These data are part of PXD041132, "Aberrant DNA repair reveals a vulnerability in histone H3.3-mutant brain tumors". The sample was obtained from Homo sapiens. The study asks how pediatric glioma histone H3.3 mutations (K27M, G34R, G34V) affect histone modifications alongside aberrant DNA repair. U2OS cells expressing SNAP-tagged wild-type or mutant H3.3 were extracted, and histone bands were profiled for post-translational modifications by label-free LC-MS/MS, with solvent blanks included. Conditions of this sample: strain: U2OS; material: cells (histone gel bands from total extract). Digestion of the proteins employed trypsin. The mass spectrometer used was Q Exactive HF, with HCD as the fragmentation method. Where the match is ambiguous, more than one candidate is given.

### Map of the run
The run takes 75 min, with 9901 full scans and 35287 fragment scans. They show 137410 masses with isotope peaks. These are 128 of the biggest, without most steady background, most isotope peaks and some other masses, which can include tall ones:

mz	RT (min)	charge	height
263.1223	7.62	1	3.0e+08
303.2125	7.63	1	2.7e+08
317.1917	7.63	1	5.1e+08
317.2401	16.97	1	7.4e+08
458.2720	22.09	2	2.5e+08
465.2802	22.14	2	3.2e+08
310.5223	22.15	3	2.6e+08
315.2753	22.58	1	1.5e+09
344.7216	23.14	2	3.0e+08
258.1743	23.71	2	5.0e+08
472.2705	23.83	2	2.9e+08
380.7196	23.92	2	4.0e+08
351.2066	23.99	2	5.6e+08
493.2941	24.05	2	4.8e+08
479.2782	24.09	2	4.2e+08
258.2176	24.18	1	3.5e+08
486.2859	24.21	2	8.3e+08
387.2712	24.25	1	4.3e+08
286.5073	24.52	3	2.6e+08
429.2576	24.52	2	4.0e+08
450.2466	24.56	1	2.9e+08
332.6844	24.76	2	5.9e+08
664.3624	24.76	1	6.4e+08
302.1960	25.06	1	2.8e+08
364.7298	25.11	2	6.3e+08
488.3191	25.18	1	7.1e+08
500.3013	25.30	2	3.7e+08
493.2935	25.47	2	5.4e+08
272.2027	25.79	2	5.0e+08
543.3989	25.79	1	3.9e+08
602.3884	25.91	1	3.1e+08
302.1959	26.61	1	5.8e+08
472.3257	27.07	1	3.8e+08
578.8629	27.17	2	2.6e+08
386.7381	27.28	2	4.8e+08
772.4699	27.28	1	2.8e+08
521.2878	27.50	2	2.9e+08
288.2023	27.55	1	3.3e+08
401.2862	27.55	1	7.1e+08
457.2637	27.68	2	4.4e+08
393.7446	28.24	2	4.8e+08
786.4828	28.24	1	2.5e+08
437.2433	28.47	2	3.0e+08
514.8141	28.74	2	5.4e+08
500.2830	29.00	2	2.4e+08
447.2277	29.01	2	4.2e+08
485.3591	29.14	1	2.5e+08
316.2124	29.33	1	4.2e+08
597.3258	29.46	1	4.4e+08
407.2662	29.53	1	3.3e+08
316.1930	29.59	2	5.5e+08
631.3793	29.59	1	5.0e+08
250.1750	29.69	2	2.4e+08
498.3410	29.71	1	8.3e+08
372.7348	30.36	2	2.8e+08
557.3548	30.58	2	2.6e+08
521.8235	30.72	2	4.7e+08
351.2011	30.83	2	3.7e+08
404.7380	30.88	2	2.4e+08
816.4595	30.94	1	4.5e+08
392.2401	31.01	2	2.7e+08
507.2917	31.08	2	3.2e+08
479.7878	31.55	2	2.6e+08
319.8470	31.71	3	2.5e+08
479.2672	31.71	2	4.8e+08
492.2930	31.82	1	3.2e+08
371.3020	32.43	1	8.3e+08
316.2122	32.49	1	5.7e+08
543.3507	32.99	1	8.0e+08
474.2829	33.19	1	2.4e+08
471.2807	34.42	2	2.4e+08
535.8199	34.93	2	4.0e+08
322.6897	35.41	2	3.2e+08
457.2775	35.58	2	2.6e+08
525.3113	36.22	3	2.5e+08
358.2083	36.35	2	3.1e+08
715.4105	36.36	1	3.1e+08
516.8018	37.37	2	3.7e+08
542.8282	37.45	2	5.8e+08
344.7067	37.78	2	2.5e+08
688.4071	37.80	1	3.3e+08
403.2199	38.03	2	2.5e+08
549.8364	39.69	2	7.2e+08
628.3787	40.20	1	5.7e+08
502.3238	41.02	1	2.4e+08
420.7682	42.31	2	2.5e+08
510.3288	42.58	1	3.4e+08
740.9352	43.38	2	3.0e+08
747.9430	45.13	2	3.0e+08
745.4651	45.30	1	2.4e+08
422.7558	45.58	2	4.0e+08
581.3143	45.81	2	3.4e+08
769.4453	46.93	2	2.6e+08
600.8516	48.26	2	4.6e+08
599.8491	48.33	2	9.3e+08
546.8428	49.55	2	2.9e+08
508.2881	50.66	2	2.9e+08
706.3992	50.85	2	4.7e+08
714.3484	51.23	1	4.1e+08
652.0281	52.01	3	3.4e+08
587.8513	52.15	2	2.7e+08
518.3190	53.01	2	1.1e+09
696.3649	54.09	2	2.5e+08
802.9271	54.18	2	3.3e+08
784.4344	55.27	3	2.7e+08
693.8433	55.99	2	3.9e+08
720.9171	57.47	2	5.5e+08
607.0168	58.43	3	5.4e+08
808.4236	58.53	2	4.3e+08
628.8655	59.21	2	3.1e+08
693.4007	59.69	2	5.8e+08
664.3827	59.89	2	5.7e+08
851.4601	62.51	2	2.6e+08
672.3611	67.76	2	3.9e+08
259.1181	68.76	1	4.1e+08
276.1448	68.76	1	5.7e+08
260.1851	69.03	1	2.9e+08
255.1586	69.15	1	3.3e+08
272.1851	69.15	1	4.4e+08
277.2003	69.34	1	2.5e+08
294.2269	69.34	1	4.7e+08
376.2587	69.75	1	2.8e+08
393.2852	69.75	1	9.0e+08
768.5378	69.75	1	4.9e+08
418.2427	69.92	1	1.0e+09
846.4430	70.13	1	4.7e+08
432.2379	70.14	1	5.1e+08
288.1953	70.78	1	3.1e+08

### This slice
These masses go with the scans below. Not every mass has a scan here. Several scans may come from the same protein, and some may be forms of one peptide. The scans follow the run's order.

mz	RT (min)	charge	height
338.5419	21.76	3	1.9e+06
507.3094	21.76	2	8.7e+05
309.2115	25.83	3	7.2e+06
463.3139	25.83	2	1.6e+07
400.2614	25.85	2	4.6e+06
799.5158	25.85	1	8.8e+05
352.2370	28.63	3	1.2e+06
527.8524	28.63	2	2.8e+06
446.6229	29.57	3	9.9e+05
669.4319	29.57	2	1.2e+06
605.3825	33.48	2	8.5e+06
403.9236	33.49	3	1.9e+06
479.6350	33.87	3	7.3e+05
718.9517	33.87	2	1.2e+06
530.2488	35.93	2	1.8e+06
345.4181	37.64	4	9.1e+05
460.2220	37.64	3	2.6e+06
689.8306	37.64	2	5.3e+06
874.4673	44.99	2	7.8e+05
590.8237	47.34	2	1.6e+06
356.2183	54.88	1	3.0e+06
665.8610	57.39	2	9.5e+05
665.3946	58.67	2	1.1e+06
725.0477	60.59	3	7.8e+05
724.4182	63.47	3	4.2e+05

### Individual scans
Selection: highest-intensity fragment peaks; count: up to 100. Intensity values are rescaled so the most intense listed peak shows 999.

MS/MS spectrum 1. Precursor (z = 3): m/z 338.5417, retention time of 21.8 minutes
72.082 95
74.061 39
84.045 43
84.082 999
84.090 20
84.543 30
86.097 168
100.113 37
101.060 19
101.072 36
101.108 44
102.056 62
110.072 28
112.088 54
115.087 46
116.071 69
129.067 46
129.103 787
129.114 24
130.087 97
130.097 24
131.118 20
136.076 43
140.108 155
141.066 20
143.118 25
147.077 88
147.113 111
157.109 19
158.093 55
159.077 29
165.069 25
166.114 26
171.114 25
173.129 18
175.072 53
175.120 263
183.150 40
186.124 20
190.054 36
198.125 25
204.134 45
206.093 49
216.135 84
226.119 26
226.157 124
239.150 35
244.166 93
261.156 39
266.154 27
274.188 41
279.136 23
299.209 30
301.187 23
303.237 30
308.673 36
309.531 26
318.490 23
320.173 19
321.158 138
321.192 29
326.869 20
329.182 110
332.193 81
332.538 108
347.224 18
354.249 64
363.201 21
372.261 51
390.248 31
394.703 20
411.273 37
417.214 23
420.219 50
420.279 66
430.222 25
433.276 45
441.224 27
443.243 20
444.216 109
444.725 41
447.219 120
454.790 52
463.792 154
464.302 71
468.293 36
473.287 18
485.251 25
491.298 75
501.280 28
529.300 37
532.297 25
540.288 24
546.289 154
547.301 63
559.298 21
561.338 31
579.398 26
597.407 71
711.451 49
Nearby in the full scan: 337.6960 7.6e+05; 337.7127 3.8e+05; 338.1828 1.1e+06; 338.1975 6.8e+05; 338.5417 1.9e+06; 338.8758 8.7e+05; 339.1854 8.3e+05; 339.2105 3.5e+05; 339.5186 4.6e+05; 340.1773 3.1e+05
Candidate: SSKNPKKPK
Conf.: secure
From: Histone H1.1 (H1-1, Q02539)
Peak labels: {"immonium K-NH3": 84.082, "y1-H2O": 129.103, "y8^2": 463.792, "y2-H2O": 226.157, "y1": 147.113, "parent-H2O^3": 332.538, "y1-NH3": 130.087, "y2": 244.166, "a2": 147.077, "y5": 597.407, "y7^2": 420.279, "y3-H2O": 354.249, "b2": 175.072, "y8-H2O^2": 454.790, "y3": 372.261, "y6": 711.451, "immonium K": 101.108, "y1^2": 74.061, "y5^2": 299.209, "y8^3": 309.531, "b4": 417.214}

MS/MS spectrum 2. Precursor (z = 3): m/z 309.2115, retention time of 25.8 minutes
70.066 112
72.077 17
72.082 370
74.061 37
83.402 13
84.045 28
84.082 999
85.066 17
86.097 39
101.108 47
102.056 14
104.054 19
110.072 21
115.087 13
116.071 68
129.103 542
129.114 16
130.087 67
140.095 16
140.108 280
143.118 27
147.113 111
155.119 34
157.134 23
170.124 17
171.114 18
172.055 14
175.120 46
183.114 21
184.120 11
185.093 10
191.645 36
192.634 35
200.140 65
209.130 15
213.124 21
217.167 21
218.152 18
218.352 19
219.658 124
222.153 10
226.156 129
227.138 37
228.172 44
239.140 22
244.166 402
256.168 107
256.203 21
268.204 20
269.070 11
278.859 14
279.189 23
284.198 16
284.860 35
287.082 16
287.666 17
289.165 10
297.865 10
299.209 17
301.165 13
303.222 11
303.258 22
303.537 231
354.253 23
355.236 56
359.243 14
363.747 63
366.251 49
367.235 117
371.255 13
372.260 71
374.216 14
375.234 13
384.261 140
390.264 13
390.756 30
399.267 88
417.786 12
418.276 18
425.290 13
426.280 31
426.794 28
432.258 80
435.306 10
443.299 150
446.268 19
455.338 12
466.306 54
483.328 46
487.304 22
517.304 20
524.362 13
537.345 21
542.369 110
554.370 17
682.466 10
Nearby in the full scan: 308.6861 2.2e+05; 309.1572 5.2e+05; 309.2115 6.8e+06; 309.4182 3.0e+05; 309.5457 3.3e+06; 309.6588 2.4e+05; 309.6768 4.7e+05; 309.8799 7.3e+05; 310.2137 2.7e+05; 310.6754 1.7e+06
Candidate: KPKTVKPK
Conf.: probable
From: Histone H1.1 (H1-1, Q02539)
Peak labels: {"immonium K-NH3": 84.082, "y1-H2O": 129.103, "y2": 244.166, "immonium V": 72.082, "parent-NH3^3": 303.537, "b2": 226.156, "immonium P": 70.066, "y1": 147.113, "y7^2": 399.267, "y3": 372.260, "y1-NH3": 130.087, "y3-NH3": 355.236, "a1": 101.108, "y2-NH3": 227.138, "y1^2": 74.061, "y7-NH3^2": 390.756, "b3": 354.253, "b5-NH3": 537.345, "b5": 554.370, "b2-NH3": 209.130, "b7^2": 390.264, "b6": 682.466}

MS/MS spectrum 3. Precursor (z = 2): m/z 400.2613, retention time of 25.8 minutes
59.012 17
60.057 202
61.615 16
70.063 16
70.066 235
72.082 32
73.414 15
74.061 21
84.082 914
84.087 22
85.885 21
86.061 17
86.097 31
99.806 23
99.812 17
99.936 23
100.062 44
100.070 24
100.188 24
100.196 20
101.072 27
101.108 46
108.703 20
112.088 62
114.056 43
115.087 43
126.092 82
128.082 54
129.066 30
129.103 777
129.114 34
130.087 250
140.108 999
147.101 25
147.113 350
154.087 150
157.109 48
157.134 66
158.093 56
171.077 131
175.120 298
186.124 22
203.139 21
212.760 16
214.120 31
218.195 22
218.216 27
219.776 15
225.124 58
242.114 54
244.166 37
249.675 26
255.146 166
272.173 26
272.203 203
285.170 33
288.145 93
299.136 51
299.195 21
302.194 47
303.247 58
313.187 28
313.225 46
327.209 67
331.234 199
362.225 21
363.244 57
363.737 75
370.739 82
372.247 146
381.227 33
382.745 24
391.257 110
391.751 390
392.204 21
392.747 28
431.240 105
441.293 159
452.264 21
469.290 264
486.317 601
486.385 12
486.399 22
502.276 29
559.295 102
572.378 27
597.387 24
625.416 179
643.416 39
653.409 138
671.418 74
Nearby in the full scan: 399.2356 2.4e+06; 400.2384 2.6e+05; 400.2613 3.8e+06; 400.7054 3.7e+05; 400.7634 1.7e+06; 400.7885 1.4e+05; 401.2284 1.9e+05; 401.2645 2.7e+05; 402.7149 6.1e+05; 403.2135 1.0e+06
Candidate: RGAK[Propionyl]AIK
Conf.: probable
From: Phosphoglycerate mutase 2 (PGAM2, P15259)
Peak labels: {"immonium K-NH3": 84.082, "y1-H2O": 129.103, "parent-NH3^2": 391.751, "y1": 147.113, "b4": 469.290, "y1-NH3": 130.087, "y3": 331.234, "a6": 625.416, "a4": 441.293, "b6": 653.409, "parent-H2O^2": 391.257, "b6^2": 327.209, "immonium R-NH3": 112.088, "y3-H2O": 313.225, "immonium K": 101.108, "y6": 643.416, "a1": 129.114, "b3": 285.170, "immonium L/I": 86.097, "int(GAK[Propionyl])": 313.187, "b4-NH3": 452.264}

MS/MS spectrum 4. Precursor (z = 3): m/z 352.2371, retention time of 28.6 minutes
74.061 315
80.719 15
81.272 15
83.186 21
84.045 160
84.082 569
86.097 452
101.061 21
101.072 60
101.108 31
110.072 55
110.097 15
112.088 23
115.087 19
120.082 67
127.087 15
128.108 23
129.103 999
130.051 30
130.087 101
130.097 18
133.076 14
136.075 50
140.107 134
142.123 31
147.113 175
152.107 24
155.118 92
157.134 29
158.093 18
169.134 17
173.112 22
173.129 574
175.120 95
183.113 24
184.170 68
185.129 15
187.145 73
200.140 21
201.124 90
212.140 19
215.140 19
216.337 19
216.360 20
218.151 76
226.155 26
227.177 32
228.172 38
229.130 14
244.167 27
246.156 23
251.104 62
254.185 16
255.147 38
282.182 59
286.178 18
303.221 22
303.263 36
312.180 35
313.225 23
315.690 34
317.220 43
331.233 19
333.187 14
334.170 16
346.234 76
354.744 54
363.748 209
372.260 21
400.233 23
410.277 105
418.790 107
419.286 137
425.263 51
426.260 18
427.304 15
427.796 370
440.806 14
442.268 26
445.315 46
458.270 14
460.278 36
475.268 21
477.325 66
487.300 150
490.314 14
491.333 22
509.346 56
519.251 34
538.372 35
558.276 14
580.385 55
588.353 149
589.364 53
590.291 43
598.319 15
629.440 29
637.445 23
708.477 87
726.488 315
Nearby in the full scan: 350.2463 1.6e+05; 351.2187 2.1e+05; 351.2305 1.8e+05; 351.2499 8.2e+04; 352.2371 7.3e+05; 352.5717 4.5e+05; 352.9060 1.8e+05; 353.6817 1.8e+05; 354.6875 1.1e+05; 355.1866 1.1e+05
Candidate: TVKPK[Propionyl]KVAK
Conf.: probable
From: Histone H1.1 (H1-1, Q02539)
Peak labels: {"y1-H2O": 129.103, "a2": 173.129, "immonium K-NH3": 84.082, "y7^2": 427.796, "y6": 726.488, "y1^2": 74.061, "y6^2": 363.748, "y1": 147.113, "b7^2": 419.286, "b7-H2O^2": 410.277, "y1-NH3": 130.087, "b2": 201.124, "parent-H2O^3": 346.234, "y2": 218.151, "int(VKPK[Propionyl])": 509.346, "int(PK[Propionyl]KVA)": 580.385, "y4": 445.315, "y3": 317.220, "int(KPK[Propionyl]K)": 538.372, "immonium K": 101.108, "y5": 629.440, "b2-H2O": 183.113, "y2-H2O": 200.140, "y4-H2O": 427.304}

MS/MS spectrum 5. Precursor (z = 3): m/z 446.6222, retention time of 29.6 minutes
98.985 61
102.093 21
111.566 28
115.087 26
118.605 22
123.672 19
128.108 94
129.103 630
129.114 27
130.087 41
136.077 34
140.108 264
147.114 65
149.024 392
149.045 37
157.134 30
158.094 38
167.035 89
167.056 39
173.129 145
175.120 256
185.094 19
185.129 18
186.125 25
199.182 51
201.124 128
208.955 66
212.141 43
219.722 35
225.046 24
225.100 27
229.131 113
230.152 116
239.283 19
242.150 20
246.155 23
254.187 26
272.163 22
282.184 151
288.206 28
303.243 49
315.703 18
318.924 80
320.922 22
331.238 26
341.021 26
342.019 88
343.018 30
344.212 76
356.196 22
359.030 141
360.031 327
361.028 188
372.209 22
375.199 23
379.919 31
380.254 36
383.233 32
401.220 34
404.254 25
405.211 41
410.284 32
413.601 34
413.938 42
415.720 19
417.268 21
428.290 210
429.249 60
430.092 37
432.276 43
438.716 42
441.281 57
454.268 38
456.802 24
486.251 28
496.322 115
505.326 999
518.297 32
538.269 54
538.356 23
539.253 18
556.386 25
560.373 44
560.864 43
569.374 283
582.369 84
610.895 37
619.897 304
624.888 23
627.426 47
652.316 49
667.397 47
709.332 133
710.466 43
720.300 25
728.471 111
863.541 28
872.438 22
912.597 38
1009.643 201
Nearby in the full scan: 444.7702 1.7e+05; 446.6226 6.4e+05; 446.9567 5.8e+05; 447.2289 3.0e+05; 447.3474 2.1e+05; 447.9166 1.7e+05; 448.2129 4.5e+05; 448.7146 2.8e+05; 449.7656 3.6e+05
Candidate: VTKPK[Propionyl]TAKPK[Propionyl]K
Conf.: probable
From: Histone H1.1 (H1-1, Q02539)
Peak labels: {"y8^2": 505.326, "y1-H2O": 129.103, "y10^2": 619.897, "y9^2": 569.374, "y3": 428.290, "y8": 1009.643, "a2": 173.129, "b2": 201.124, "y8-H2O^2": 496.322, "y6": 728.471, "int(PK[Propionyl]TAK)": 582.369, "y1": 147.114, "y5": 627.426, "y9-H2O^2": 560.373, "y9-NH3^2": 560.864, "y6-H2O": 710.466, "y10^3 M+1": 413.938, "y1-NH3": 130.087, "y7": 912.597, "int(PK[Propionyl]TA)": 454.268, "y10-H2O^2": 610.895, "y9^3 M+1": 380.254, "y10^3": 413.601, "b7-NH3^2": 383.233, "y9^3": 379.919, "y2": 331.238, "y4": 556.386, "y7^2": 456.802}

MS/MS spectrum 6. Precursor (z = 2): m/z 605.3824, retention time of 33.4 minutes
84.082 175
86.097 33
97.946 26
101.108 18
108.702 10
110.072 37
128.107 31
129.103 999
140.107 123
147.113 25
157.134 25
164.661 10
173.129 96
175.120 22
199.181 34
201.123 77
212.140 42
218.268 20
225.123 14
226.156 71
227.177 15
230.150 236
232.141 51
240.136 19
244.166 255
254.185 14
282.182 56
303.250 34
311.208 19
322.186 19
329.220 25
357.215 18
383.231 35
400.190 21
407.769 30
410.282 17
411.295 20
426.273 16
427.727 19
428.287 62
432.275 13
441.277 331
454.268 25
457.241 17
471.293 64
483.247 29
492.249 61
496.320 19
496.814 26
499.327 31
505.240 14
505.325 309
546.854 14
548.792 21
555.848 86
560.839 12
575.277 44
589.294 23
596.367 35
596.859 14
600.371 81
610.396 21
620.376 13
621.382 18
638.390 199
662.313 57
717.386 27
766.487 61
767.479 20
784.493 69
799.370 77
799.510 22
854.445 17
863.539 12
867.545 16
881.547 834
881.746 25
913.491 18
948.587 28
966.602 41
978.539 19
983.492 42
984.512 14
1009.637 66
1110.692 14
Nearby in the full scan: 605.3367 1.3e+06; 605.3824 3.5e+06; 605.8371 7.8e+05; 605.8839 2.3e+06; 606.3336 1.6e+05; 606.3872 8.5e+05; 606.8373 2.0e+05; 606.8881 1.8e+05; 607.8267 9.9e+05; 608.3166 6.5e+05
Against scan 5, the neutral mass is about 128.09 Da lighter. Shared peaks include that scan's b2 and y1. Shifted by that mass: scan 5's y4 to 428.287 (y3 here), y5 to 499.327 (y4 here), y6 to 600.371 (y5 here), y7 to 784.493 (y6 here), y8 to 881.547 (y7 here).
Candidate: VTKPK[Propionyl]TAK[Propionyl]PK
Conf.: probable
From: Histone H1.1 (H1-1, Q02539)
Peak labels: {"y1-H2O": 129.103, "y7": 881.547, "y7^2": 441.277, "y8^2": 505.325, "y2": 244.166, "int(TK)": 230.150, "int(PK[Propionyl]TAK[Propionyl])": 638.390, "immonium K-NH3": 84.082, "a2": 173.129, "y9^2": 555.848, "y5": 600.371, "b2": 201.123, "y2-H2O": 226.156, "y6": 784.493, "y8": 1009.637, "y3": 428.287, "y6-H2O": 766.487, "int(PK[Propionyl])": 282.182, "int(TK-H2O)": 212.140, "b8": 966.602, "b7-NH3^2": 383.231, "y4": 499.327, "b8-H2O": 948.587, "y8-NH3^2": 496.814, "b3": 329.220, "int(PK[Propionyl]TA)": 454.268, "y1": 147.113, "b5": 610.396, "y8-H2O^2": 496.320, "b3-H2O": 311.208, "int(K[Propionyl]TA)": 357.215, "immonium K": 101.108, "b4": 426.273, "y9": 1110.692, "int(PK[Propionyl]-CO)": 254.185, "y7-H2O^2": 432.275, "y7-H2O": 863.539}

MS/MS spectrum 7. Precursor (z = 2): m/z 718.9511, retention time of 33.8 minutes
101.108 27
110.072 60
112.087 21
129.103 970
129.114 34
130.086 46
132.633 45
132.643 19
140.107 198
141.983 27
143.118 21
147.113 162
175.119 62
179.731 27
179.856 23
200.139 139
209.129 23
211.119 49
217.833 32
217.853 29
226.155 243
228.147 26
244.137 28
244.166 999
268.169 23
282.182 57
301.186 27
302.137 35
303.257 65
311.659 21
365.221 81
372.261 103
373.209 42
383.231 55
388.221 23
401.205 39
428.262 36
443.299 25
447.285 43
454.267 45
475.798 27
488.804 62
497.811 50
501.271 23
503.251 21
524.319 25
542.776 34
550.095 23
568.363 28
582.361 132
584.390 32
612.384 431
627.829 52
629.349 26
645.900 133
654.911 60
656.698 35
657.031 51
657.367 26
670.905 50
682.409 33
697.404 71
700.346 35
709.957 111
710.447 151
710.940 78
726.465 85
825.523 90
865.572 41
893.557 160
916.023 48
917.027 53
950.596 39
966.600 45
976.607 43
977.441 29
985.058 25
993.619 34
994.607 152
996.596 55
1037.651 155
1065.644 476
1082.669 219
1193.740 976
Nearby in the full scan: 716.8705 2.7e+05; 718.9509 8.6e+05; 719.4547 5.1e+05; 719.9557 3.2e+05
Against scan 6, this peptide measures about 227.14 Da heavier. The peaks in common include that scan's y1 and y2. Moved by the same mass: scan 6's b2 to 428.262 (b4 here), b8 to 1193.740 (b10 here).
Candidate: ARVTK[Propionyl]PK[Propionyl]TAKPK
Conf.: probable
From: Histone H1.1 (H1-1, Q02539)
Peak labels: {"y2": 244.166, "b10": 1193.740, "y1-H2O": 129.103, "b9": 1065.644, "b5": 612.384, "y2-H2O": 226.155, "y1": 147.113, "b7": 893.557, "a9": 1037.651, "b8": 994.607, "int(AK)": 200.139, "b11^2": 645.900, "int(PK[Propionyl]TAK)": 582.361, "y3": 372.261, "y7": 825.523, "int(TK[Propionyl]P-H2O)": 365.221, "b8-H2O^2": 488.804, "int(K[Propionyl]P)": 282.182, "int(TK[Propionyl]P)": 383.231, "b8^2": 497.811, "b2-NH3": 211.119, "y1-NH3": 130.086, "int(PK[Propionyl]TA)": 454.267, "b7^2": 447.285, "b4": 428.262, "immonium R": 129.114, "a5": 584.390, "int(TAK)": 301.186, "immonium K": 101.108, "b2": 228.147, "b9-H2O^2": 524.319, "y4": 443.299, "immonium R-NH3": 112.087}

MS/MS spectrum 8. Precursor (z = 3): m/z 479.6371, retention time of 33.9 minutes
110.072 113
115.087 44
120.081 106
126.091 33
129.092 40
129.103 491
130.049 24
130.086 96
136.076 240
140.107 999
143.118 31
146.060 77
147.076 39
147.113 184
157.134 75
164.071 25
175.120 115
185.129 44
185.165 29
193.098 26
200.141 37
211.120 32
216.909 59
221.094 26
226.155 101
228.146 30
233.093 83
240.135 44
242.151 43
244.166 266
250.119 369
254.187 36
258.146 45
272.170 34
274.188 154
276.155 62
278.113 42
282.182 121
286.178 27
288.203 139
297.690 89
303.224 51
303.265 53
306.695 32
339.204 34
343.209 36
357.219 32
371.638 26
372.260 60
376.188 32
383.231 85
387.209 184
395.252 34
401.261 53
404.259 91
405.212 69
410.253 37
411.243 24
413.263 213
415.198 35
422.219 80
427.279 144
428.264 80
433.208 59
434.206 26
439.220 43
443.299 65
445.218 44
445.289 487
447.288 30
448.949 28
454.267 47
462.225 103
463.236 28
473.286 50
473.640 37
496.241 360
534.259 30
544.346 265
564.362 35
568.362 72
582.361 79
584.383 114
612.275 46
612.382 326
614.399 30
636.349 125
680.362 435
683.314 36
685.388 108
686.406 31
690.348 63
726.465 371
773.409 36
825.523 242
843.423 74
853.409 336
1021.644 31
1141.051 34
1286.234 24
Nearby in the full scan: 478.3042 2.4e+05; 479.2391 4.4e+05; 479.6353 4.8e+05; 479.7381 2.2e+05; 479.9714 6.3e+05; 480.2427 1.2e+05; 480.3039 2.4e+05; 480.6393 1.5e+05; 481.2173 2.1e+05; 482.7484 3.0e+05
The same neutral mass as scan 7, at another charge and at about the same time. The peaks in common include scan 7's b4, b5, b7^2, y1, y2, y3, y4 and y7.
Candidate: ARVTK[Propionyl]PK[Propionyl]TAKPK
Conf.: probable
From: Histone H1.1 (H1-1, Q02539)
Peak labels: {"y1-H2O": 129.103, "b5": 612.382, "y2": 244.166, "y5": 544.346, "y7": 825.523, "y7^2": 413.263, "y1": 147.113, "y2-H2O": 226.155, "y1-NH3": 130.086, "y7-H2O^2": 404.259, "b5-H2O^2": 297.690, "int(TK[Propionyl]P)": 383.231, "b4": 428.264, "int(PK[Propionyl]TAK)": 582.361, "y4": 443.299, "y3": 372.260, "int(PK[Propionyl]TA)": 454.267, "parent-H2O^3": 473.640, "b4-H2O": 410.253, "b2-NH3": 211.120, "b5^2": 306.695, "b2": 228.146, "b7^2": 447.288}

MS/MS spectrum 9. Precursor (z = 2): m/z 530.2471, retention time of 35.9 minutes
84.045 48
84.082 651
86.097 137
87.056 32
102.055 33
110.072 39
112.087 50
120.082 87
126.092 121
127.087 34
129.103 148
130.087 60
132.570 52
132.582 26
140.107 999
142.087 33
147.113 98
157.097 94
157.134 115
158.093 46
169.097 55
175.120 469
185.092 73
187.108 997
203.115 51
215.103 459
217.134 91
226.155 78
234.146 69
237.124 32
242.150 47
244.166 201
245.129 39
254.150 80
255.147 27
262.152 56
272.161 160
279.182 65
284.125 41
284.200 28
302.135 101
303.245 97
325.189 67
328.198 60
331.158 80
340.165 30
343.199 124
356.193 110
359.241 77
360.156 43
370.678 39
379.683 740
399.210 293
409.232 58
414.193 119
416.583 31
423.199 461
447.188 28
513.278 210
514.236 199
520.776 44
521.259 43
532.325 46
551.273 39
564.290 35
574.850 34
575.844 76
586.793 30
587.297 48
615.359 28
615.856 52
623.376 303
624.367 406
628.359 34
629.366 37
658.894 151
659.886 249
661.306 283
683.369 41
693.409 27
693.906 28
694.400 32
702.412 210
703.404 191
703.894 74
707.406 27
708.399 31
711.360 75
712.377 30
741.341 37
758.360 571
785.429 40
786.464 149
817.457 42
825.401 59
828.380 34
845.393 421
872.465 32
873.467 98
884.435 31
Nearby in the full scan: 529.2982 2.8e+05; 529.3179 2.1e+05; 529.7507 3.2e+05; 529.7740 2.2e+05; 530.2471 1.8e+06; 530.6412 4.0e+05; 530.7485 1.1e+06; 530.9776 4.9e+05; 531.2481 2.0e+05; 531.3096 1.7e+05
Candidate: DVSPFDHSR
Conf.: secure
From: Tyrosine-protein phosphatase non-receptor type 1 (PTPN1, P18031)
Peak labels: {"a2": 187.108, "y6^2": 379.683, "y6": 758.360, "y1": 175.120, "y7^2": 423.199, "b2": 215.103, "y7": 845.393, "y3": 399.210, "y5": 661.306, "y4": 514.236, "y7-H2O^2": 414.193, "b3": 302.135, "int(SP-CO)": 157.097, "int(PF-CO)": 217.134, "immonium F": 120.082, "y5^2": 331.158, "int(SP)": 185.092, "y2": 262.152, "immonium R-NH3": 112.087, "y1-NH3": 158.093, "int(PFD)": 360.156, "b3-H2O": 284.125, "y6-H2O^2": 370.678, "immonium H": 110.072, "int(PF)": 245.129, "int(SPFD)": 447.188}

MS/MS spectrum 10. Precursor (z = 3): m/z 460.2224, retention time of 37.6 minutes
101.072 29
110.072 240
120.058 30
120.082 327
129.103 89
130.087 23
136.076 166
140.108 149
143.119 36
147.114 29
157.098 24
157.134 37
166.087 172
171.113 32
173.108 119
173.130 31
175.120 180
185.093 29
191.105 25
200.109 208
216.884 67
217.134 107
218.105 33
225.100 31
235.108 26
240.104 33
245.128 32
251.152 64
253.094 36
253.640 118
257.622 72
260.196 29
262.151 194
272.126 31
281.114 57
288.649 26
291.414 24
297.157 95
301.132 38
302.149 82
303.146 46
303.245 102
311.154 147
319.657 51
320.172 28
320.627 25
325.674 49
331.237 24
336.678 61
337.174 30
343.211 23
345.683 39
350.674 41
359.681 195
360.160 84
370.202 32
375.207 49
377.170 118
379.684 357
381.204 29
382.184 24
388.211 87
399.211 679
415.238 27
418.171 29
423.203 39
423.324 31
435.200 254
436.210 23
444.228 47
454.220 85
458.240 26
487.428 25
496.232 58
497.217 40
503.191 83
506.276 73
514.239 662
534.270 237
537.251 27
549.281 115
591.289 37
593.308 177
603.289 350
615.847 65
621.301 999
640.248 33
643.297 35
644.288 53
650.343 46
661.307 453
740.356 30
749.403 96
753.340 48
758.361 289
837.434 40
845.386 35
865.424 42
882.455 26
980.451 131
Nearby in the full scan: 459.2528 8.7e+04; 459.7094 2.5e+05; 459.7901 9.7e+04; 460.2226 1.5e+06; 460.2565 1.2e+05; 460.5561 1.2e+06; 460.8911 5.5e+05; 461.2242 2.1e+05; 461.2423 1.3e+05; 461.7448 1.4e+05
Against scan 9, this peptide measures about 319.17 Da heavier. Recurring here: that scan's y2, y3, y4, y5, y6, y6^2, y7 and y7^2. Shifted by that mass: that scan's b2 to 534.270 (b4 here), b3 to 621.301 (b5 here).
Candidate: YRDVSPFDHSR
Conf.: secure
From: Tyrosine-protein phosphatase non-receptor type 1 (PTPN1, P18031)
Peak labels: {"b5": 621.301, "y3": 399.211, "y4": 514.239, "y5": 661.307, "y6^2": 379.684, "b5-H2O": 603.289, "immonium F": 120.082, "y6": 758.361, "b3": 435.200, "immonium H": 110.072, "b4": 534.270, "y3^2": 200.109, "b6^2": 359.681, "y2": 262.151, "y1": 175.120, "a5": 593.308, "immonium Y": 136.076, "b5^2": 311.154, "b8": 980.451, "parent-H2O^3": 454.220, "int(PFD)": 360.160, "b5-H2O^2": 302.149, "a4": 506.276, "y4^2": 257.622, "y4-H2O": 496.232, "b2-NH3": 303.146, "b7": 865.424, "b6-H2O^2": 350.674, "y4-NH3": 497.217, "a7": 837.434, "y7^2": 423.203, "int(DH)": 253.094, "y7": 845.386, "y5-H2O": 643.297, "b3^2": 218.105, "y2-NH3": 245.128, "int(HS)": 225.100, "y6-H2O": 740.356, "y3-H2O": 381.204, "int(SP)": 185.093, "b3-NH3": 418.171, "b2": 320.172, "int(RDVS)": 458.240, "y3-H2O^2": 191.105, "int(SP-CO)": 157.098, "y3-NH3": 382.184}

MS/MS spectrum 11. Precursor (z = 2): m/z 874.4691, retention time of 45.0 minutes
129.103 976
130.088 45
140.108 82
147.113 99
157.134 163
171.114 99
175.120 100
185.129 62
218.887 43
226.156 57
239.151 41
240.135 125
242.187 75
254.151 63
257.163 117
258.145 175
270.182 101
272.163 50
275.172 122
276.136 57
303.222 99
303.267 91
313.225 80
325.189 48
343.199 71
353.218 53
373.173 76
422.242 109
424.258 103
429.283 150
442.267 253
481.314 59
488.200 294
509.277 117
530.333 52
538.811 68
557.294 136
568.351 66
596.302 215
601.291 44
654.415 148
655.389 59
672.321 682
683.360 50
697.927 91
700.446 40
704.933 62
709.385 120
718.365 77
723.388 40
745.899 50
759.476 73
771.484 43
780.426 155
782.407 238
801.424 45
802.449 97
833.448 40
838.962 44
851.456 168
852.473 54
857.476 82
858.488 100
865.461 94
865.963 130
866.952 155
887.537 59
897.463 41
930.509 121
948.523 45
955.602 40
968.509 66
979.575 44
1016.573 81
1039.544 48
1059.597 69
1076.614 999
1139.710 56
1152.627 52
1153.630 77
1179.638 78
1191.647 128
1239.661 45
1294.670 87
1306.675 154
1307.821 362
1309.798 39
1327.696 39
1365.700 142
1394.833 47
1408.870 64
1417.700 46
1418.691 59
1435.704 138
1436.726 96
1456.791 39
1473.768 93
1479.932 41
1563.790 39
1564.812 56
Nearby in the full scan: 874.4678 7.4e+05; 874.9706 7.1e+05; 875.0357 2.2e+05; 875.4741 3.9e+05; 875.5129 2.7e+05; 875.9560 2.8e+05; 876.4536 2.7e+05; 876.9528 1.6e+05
Candidate: ALKEDDPKAALSSFQK
Conf.: secure
From: COP9 signalosome complex subunit 2 (COPS2, P61201)
Peak labels: {"y10": 1076.614, "y1-H2O": 129.103, "b6": 672.321, "int(KEDD)": 488.200, "b4": 442.267, "y14^2": 782.407, "y5": 596.302, "y2-NH3": 258.145, "y8": 851.456, "a2": 157.134, "y7": 780.426, "y12": 1306.675, "y13": 1435.704, "b5": 557.294, "parent-NH3^2": 865.963, "y11": 1191.647, "y2": 275.172, "y6": 709.385, "y2-H2O": 257.163, "y4": 509.277, "y3": 422.242, "b4-H2O": 424.258, "y1": 147.113, "parent-H2O^2": 865.461, "b14": 1473.768, "b3": 313.225, "y13^2": 718.365, "int(KED)": 373.173, "int(LK)": 242.187, "int(AALS)": 343.199, "y10-NH3": 1059.597, "y10^2": 538.811, "b9": 968.509, "int(PKAALS)": 568.351, "int(ALS-H2O)": 254.151, "b2": 185.129, "int(PKAAL)": 481.314, "y13-NH3": 1418.691, "int(PK)": 226.156, "int(FQ)": 276.136, "b11": 1152.627, "int(ALS)": 272.163, "b10": 1039.544, "y13-H2O": 1417.700, "y1-NH3": 130.088, "b12": 1239.661, "b15^2": 801.424, "y15^2": 838.962, "y9": 979.575, "b8": 897.463, "y8-H2O": 833.448, "y14": 1563.790}

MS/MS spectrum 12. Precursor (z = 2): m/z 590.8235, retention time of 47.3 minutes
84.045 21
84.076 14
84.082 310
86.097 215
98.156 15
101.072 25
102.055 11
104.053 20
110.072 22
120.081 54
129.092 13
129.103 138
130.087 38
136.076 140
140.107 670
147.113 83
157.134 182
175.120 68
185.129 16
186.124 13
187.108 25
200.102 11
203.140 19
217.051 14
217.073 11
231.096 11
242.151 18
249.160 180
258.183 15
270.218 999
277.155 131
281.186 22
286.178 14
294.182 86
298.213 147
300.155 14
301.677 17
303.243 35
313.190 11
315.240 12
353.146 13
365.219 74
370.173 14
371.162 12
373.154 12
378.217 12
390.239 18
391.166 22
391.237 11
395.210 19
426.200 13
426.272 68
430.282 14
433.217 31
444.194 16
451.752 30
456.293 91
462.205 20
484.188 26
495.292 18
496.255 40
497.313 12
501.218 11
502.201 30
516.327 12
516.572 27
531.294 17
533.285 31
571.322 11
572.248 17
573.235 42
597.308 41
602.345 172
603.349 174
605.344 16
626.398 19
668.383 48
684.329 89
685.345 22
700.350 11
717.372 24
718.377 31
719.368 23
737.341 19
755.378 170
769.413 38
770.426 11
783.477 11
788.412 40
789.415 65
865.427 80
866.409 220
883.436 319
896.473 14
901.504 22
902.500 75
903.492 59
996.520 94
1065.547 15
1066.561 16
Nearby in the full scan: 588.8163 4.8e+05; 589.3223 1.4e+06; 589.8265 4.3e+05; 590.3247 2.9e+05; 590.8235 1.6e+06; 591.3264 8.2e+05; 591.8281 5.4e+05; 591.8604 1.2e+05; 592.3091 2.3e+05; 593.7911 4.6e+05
Candidate: K[Propionyl]IQASTMAFK
Conf.: probable
From: Transgelin-2 (TAGLN2, P37802)
Peak labels: {"a2": 270.218, "y8": 883.436, "immonium K-NH3": 84.082, "y8-NH3": 866.409, "immonium L/I": 86.097, "a1": 157.134, "y7": 755.378, "b2": 298.213, "y1-H2O": 129.103, "y2-NH3": 277.155, "y9": 996.520, "y2": 294.182, "y1": 147.113, "y8-H2O": 865.427, "y3": 365.219, "b3": 426.272, "immonium F": 120.081, "y5": 597.308, "y4": 496.255, "y1-NH3": 130.087, "y8-H2O^2": 433.217, "immonium Q": 101.072, "int(ASTM)": 391.166, "b2-NH3": 281.186, "immonium Q-NH3": 84.045, "immonium M": 104.053, "int(IQ)": 242.151, "b4": 497.313, "int(IQA)": 313.190, "int(QA)": 200.102}

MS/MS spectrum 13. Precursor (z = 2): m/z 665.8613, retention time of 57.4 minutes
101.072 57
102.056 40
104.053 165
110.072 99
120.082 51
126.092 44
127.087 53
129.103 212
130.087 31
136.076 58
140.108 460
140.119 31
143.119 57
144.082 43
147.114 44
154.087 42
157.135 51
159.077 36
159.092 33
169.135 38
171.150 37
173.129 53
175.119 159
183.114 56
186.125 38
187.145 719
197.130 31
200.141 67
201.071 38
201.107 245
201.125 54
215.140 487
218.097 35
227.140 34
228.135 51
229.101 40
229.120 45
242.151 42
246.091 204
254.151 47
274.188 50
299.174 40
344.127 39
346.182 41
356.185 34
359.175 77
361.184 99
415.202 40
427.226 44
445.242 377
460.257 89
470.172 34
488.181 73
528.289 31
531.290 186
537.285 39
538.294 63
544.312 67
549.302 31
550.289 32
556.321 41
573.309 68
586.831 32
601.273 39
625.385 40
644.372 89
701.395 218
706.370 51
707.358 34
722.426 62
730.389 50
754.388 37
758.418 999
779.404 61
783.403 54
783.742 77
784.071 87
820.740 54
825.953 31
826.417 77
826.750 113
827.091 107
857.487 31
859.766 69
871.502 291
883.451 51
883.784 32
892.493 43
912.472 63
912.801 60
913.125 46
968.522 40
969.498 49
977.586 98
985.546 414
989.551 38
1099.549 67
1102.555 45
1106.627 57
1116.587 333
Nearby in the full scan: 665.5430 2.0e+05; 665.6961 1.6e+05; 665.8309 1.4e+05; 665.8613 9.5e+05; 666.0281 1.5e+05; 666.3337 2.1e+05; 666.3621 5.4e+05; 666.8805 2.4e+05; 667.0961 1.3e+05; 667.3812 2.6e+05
Candidate: TLMNLGGLAVARD
Conf.: secure
From: Transgelin-2 (TAGLN2, P37802)
Peak labels: {"y8": 758.418, "a2": 187.145, "b2": 215.140, "y10": 985.546, "y11": 1116.587, "y9": 871.502, "y7": 701.395, "int(MN)": 246.091, "y5": 531.290, "immonium M": 104.053, "y3": 361.184, "y6": 644.372, "y4": 460.257, "int(LMN)": 359.175, "b5": 573.309, "int(NL-CO)": 200.141, "b8-NH3": 783.403, "int(NL)": 228.135, "int(GLA)": 242.151, "b3": 346.182, "int(GGLA)": 299.174, "y10-NH3": 968.522, "int(MN-CO)": 218.097, "y11-NH3^2": 550.289, "b2-H2O": 197.130}

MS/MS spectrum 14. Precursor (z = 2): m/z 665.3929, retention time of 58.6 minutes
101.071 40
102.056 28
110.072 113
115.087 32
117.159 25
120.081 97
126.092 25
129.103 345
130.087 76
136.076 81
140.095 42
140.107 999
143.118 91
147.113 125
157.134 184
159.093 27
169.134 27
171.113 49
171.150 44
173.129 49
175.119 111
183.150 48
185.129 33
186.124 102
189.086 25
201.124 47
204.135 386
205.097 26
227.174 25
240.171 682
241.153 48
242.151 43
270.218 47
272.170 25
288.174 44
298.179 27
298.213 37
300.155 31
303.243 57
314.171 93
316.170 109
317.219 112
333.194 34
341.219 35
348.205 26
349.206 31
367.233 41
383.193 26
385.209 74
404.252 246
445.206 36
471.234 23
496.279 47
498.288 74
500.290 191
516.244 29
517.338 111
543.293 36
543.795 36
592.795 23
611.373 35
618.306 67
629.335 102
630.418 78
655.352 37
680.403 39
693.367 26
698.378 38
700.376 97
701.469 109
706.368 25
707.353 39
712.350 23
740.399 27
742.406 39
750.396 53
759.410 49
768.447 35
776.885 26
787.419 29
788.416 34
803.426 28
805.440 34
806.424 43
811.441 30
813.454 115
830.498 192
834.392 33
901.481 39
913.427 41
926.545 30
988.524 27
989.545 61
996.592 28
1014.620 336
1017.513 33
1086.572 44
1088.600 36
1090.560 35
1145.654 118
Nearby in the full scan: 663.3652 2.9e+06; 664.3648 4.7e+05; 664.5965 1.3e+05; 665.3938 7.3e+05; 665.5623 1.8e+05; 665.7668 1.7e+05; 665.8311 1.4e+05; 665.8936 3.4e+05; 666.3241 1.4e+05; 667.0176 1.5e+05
Candidate: K[Propionyl]MK[Propionyl]EALLSIGK
Conf.: probable
From: Protein FAM136A (FAM136A, Q96C01)
Peak labels: {"y2": 204.135, "y1-H2O": 129.103, "y9": 1014.620, "y4": 404.252, "y8": 830.498, "b3": 500.290, "a1": 157.134, "y1": 147.113, "y10": 1145.654, "b6": 813.454, "y3": 317.219, "y5": 517.338, "y7": 701.469, "b2": 316.170, "y2-H2O": 186.124, "b4": 629.335, "b5": 700.376, "int(EAL)": 314.171, "y6": 630.418, "y1-NH3": 130.087, "b8-H2O^2": 498.288, "int(K[Propionyl]EA)": 385.209, "a2": 288.174, "int(ALL)": 298.213, "b7": 926.545, "immonium E": 102.056}

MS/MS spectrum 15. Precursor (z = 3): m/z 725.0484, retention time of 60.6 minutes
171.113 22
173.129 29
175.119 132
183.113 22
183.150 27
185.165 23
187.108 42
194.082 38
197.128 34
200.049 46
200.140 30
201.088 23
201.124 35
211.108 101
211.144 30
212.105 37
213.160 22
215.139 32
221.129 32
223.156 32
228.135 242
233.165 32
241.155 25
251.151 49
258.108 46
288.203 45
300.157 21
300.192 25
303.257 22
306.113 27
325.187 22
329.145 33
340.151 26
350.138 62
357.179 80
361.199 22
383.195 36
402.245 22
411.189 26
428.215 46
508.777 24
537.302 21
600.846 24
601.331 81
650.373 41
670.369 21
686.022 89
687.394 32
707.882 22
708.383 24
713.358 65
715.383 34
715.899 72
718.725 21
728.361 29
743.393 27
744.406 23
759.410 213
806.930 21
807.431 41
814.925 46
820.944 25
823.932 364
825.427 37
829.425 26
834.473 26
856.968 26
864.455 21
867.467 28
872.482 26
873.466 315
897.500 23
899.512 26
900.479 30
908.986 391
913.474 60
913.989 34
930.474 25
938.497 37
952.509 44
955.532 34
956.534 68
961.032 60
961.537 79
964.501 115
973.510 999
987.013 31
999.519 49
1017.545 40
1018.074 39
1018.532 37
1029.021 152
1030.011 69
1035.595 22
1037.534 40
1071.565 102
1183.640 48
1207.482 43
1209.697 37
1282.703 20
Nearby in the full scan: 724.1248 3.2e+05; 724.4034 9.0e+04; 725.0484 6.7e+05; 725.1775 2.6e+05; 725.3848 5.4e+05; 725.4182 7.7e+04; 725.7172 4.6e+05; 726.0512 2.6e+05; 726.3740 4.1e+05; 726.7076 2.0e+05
Candidate: VQEAVESMVK[Propionyl]SLERENIR
Conf.: probable
From: Protein FAM136A (FAM136A, Q96C01)
Peak labels: {"y16^2": 973.510, "y15^2": 908.986, "y13^2": 823.932, "y14^2": 873.466, "b2": 228.135, "y12^2": 759.410, "y17-NH3^2": 1029.021, "y1": 175.119, "y16-H2O^2": 964.501, "b2-NH3": 211.108, "b3": 357.179, "y11^2": 715.899, "y8-NH3": 999.519, "y9-NH3": 1183.640, "y13-H2O^2": 814.925, "int(QE)": 258.108, "b4": 428.215, "y2": 288.203, "y10^2": 650.373, "y17^2": 1037.534, "int(SL)": 201.124, "int(QEA)": 329.145, "y5": 687.394, "y15-NH3^2": 900.479, "a2": 200.140, "int(SL-CO)": 173.129, "b3-NH3": 340.151, "b4-NH3": 411.189, "y9^2": 600.846, "y8^2": 508.777, "int(EA)": 201.088, "int(SL-H2O)": 183.113, "int(AV)": 171.113, "y3": 402.245, "y5-NH3": 670.369, "y14-H2O^2": 864.455, "int(EAV)": 300.157, "y10-NH3": 1282.703}

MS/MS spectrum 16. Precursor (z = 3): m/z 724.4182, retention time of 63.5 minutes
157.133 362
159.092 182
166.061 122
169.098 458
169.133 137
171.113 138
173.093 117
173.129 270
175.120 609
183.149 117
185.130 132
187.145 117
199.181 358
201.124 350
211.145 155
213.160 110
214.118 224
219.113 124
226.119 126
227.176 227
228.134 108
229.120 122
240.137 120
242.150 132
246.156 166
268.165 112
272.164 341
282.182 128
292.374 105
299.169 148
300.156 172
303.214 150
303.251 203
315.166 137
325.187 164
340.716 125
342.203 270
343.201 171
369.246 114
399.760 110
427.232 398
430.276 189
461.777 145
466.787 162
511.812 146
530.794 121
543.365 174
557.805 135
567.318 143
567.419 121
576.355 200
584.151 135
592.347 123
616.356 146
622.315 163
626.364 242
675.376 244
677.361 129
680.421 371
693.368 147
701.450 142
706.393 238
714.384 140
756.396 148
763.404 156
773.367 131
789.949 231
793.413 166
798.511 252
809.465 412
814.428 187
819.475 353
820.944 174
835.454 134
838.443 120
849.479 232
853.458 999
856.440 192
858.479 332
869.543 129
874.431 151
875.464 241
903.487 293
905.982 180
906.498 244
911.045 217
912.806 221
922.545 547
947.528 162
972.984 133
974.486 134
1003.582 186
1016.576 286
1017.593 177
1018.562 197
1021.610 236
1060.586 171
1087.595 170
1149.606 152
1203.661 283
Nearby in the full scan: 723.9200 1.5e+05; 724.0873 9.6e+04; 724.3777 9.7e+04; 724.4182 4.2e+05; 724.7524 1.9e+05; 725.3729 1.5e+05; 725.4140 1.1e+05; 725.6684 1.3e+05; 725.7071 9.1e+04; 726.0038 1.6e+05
Candidate: LIDLHTNVATAVLEHIK[Propionyl]AR with an M+1 precursor
Conf.: probable
From: Sec1 family domain-containing protein 1 (SCFD1, Q8WVM8)
Peak labels: {"y1": 175.120, "y7": 922.545, "y6": 809.465, "y5": 680.421, "a2": 199.181, "y15^2": 858.479, "b3": 342.203, "b6-H2O": 675.376, "b8": 906.498, "y8": 1021.610, "y15-H2O^2": 849.479, "y14^2": 789.949, "b2": 227.176, "y3": 430.276, "b15^2": 814.428, "y4": 543.365, "b10-H2O": 1060.586, "y2": 246.156, "b11": 1149.606, "y7^2": 461.777, "int(TNV)": 315.166, "y5^2": 340.716, "b5": 592.347, "b10-H2O^2": 530.794}

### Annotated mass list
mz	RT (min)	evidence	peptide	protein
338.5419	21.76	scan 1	SSKNPKKPK	H1-1
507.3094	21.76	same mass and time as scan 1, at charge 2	SSKNPKKPK	H1-1
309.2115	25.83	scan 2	KPKTVKPK	H1-1
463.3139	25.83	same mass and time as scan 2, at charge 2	KPKTVKPK	H1-1
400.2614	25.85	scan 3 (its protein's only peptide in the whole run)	RGAK[Propionyl]AIK	PGAM2 (rests on one peptide)
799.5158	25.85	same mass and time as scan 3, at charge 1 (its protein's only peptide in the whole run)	RGAK[Propionyl]AIK	PGAM2 (rests on one peptide)
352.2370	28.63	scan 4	TVKPK[Propionyl]KVAK	H1-1
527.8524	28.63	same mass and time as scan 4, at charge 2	TVKPK[Propionyl]KVAK	H1-1
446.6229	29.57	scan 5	VTKPK[Propionyl]TAKPK[Propionyl]K	H1-1
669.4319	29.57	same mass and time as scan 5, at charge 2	VTKPK[Propionyl]TAKPK[Propionyl]K	H1-1
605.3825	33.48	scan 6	VTKPK[Propionyl]TAK[Propionyl]PK	H1-1
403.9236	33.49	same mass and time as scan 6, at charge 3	VTKPK[Propionyl]TAK[Propionyl]PK	H1-1
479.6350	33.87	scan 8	ARVTK[Propionyl]PK[Propionyl]TAKPK	H1-1
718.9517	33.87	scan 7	ARVTK[Propionyl]PK[Propionyl]TAKPK	H1-1
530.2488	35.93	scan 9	DVSPFDHSR	PTPN1
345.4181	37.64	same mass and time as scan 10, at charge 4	YRDVSPFDHSR	PTPN1
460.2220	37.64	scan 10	YRDVSPFDHSR	PTPN1
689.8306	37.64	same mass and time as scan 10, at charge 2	YRDVSPFDHSR	PTPN1
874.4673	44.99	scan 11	ALKEDDPKAALSSFQK	COPS2
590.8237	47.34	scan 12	K[Propionyl]IQASTMAFK	TAGLN2
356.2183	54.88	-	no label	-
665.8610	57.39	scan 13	TLMNLGGLAVARD	TAGLN2
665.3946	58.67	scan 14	K[Propionyl]MK[Propionyl]EALLSIGK	FAM136A
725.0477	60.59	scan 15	VQEAVESMVK[Propionyl]SLERENIR	FAM136A
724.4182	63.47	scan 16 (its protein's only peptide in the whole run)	LIDLHTNVATAVLEHIK[Propionyl]AR with an M+1 precursor	SCFD1 (rests on one peptide)

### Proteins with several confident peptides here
- Scans 1, 2, 4, 5, 6, 7 and 8: 6 peptides of Histone H1.1 (H1-1, Q02539). These scans cover residues 165-182 and 197-209 of its 215 residues.
- Scans 9 and 10: 2 peptides of Tyrosine-protein phosphatase non-receptor type 1 (PTPN1, P18031). These scans cover residues 46-56 of its 435 residues.
- Scans 12 and 13: 2 peptides of Transgelin-2 (TAGLN2, P37802). These scans cover residues 79-88 and 128-140 of its 199 residues.
- Scans 14 and 15: 2 peptides of Protein FAM136A (FAM136A, Q96C01). These scans cover residues 9-26 and 128-138 of its 138 residues.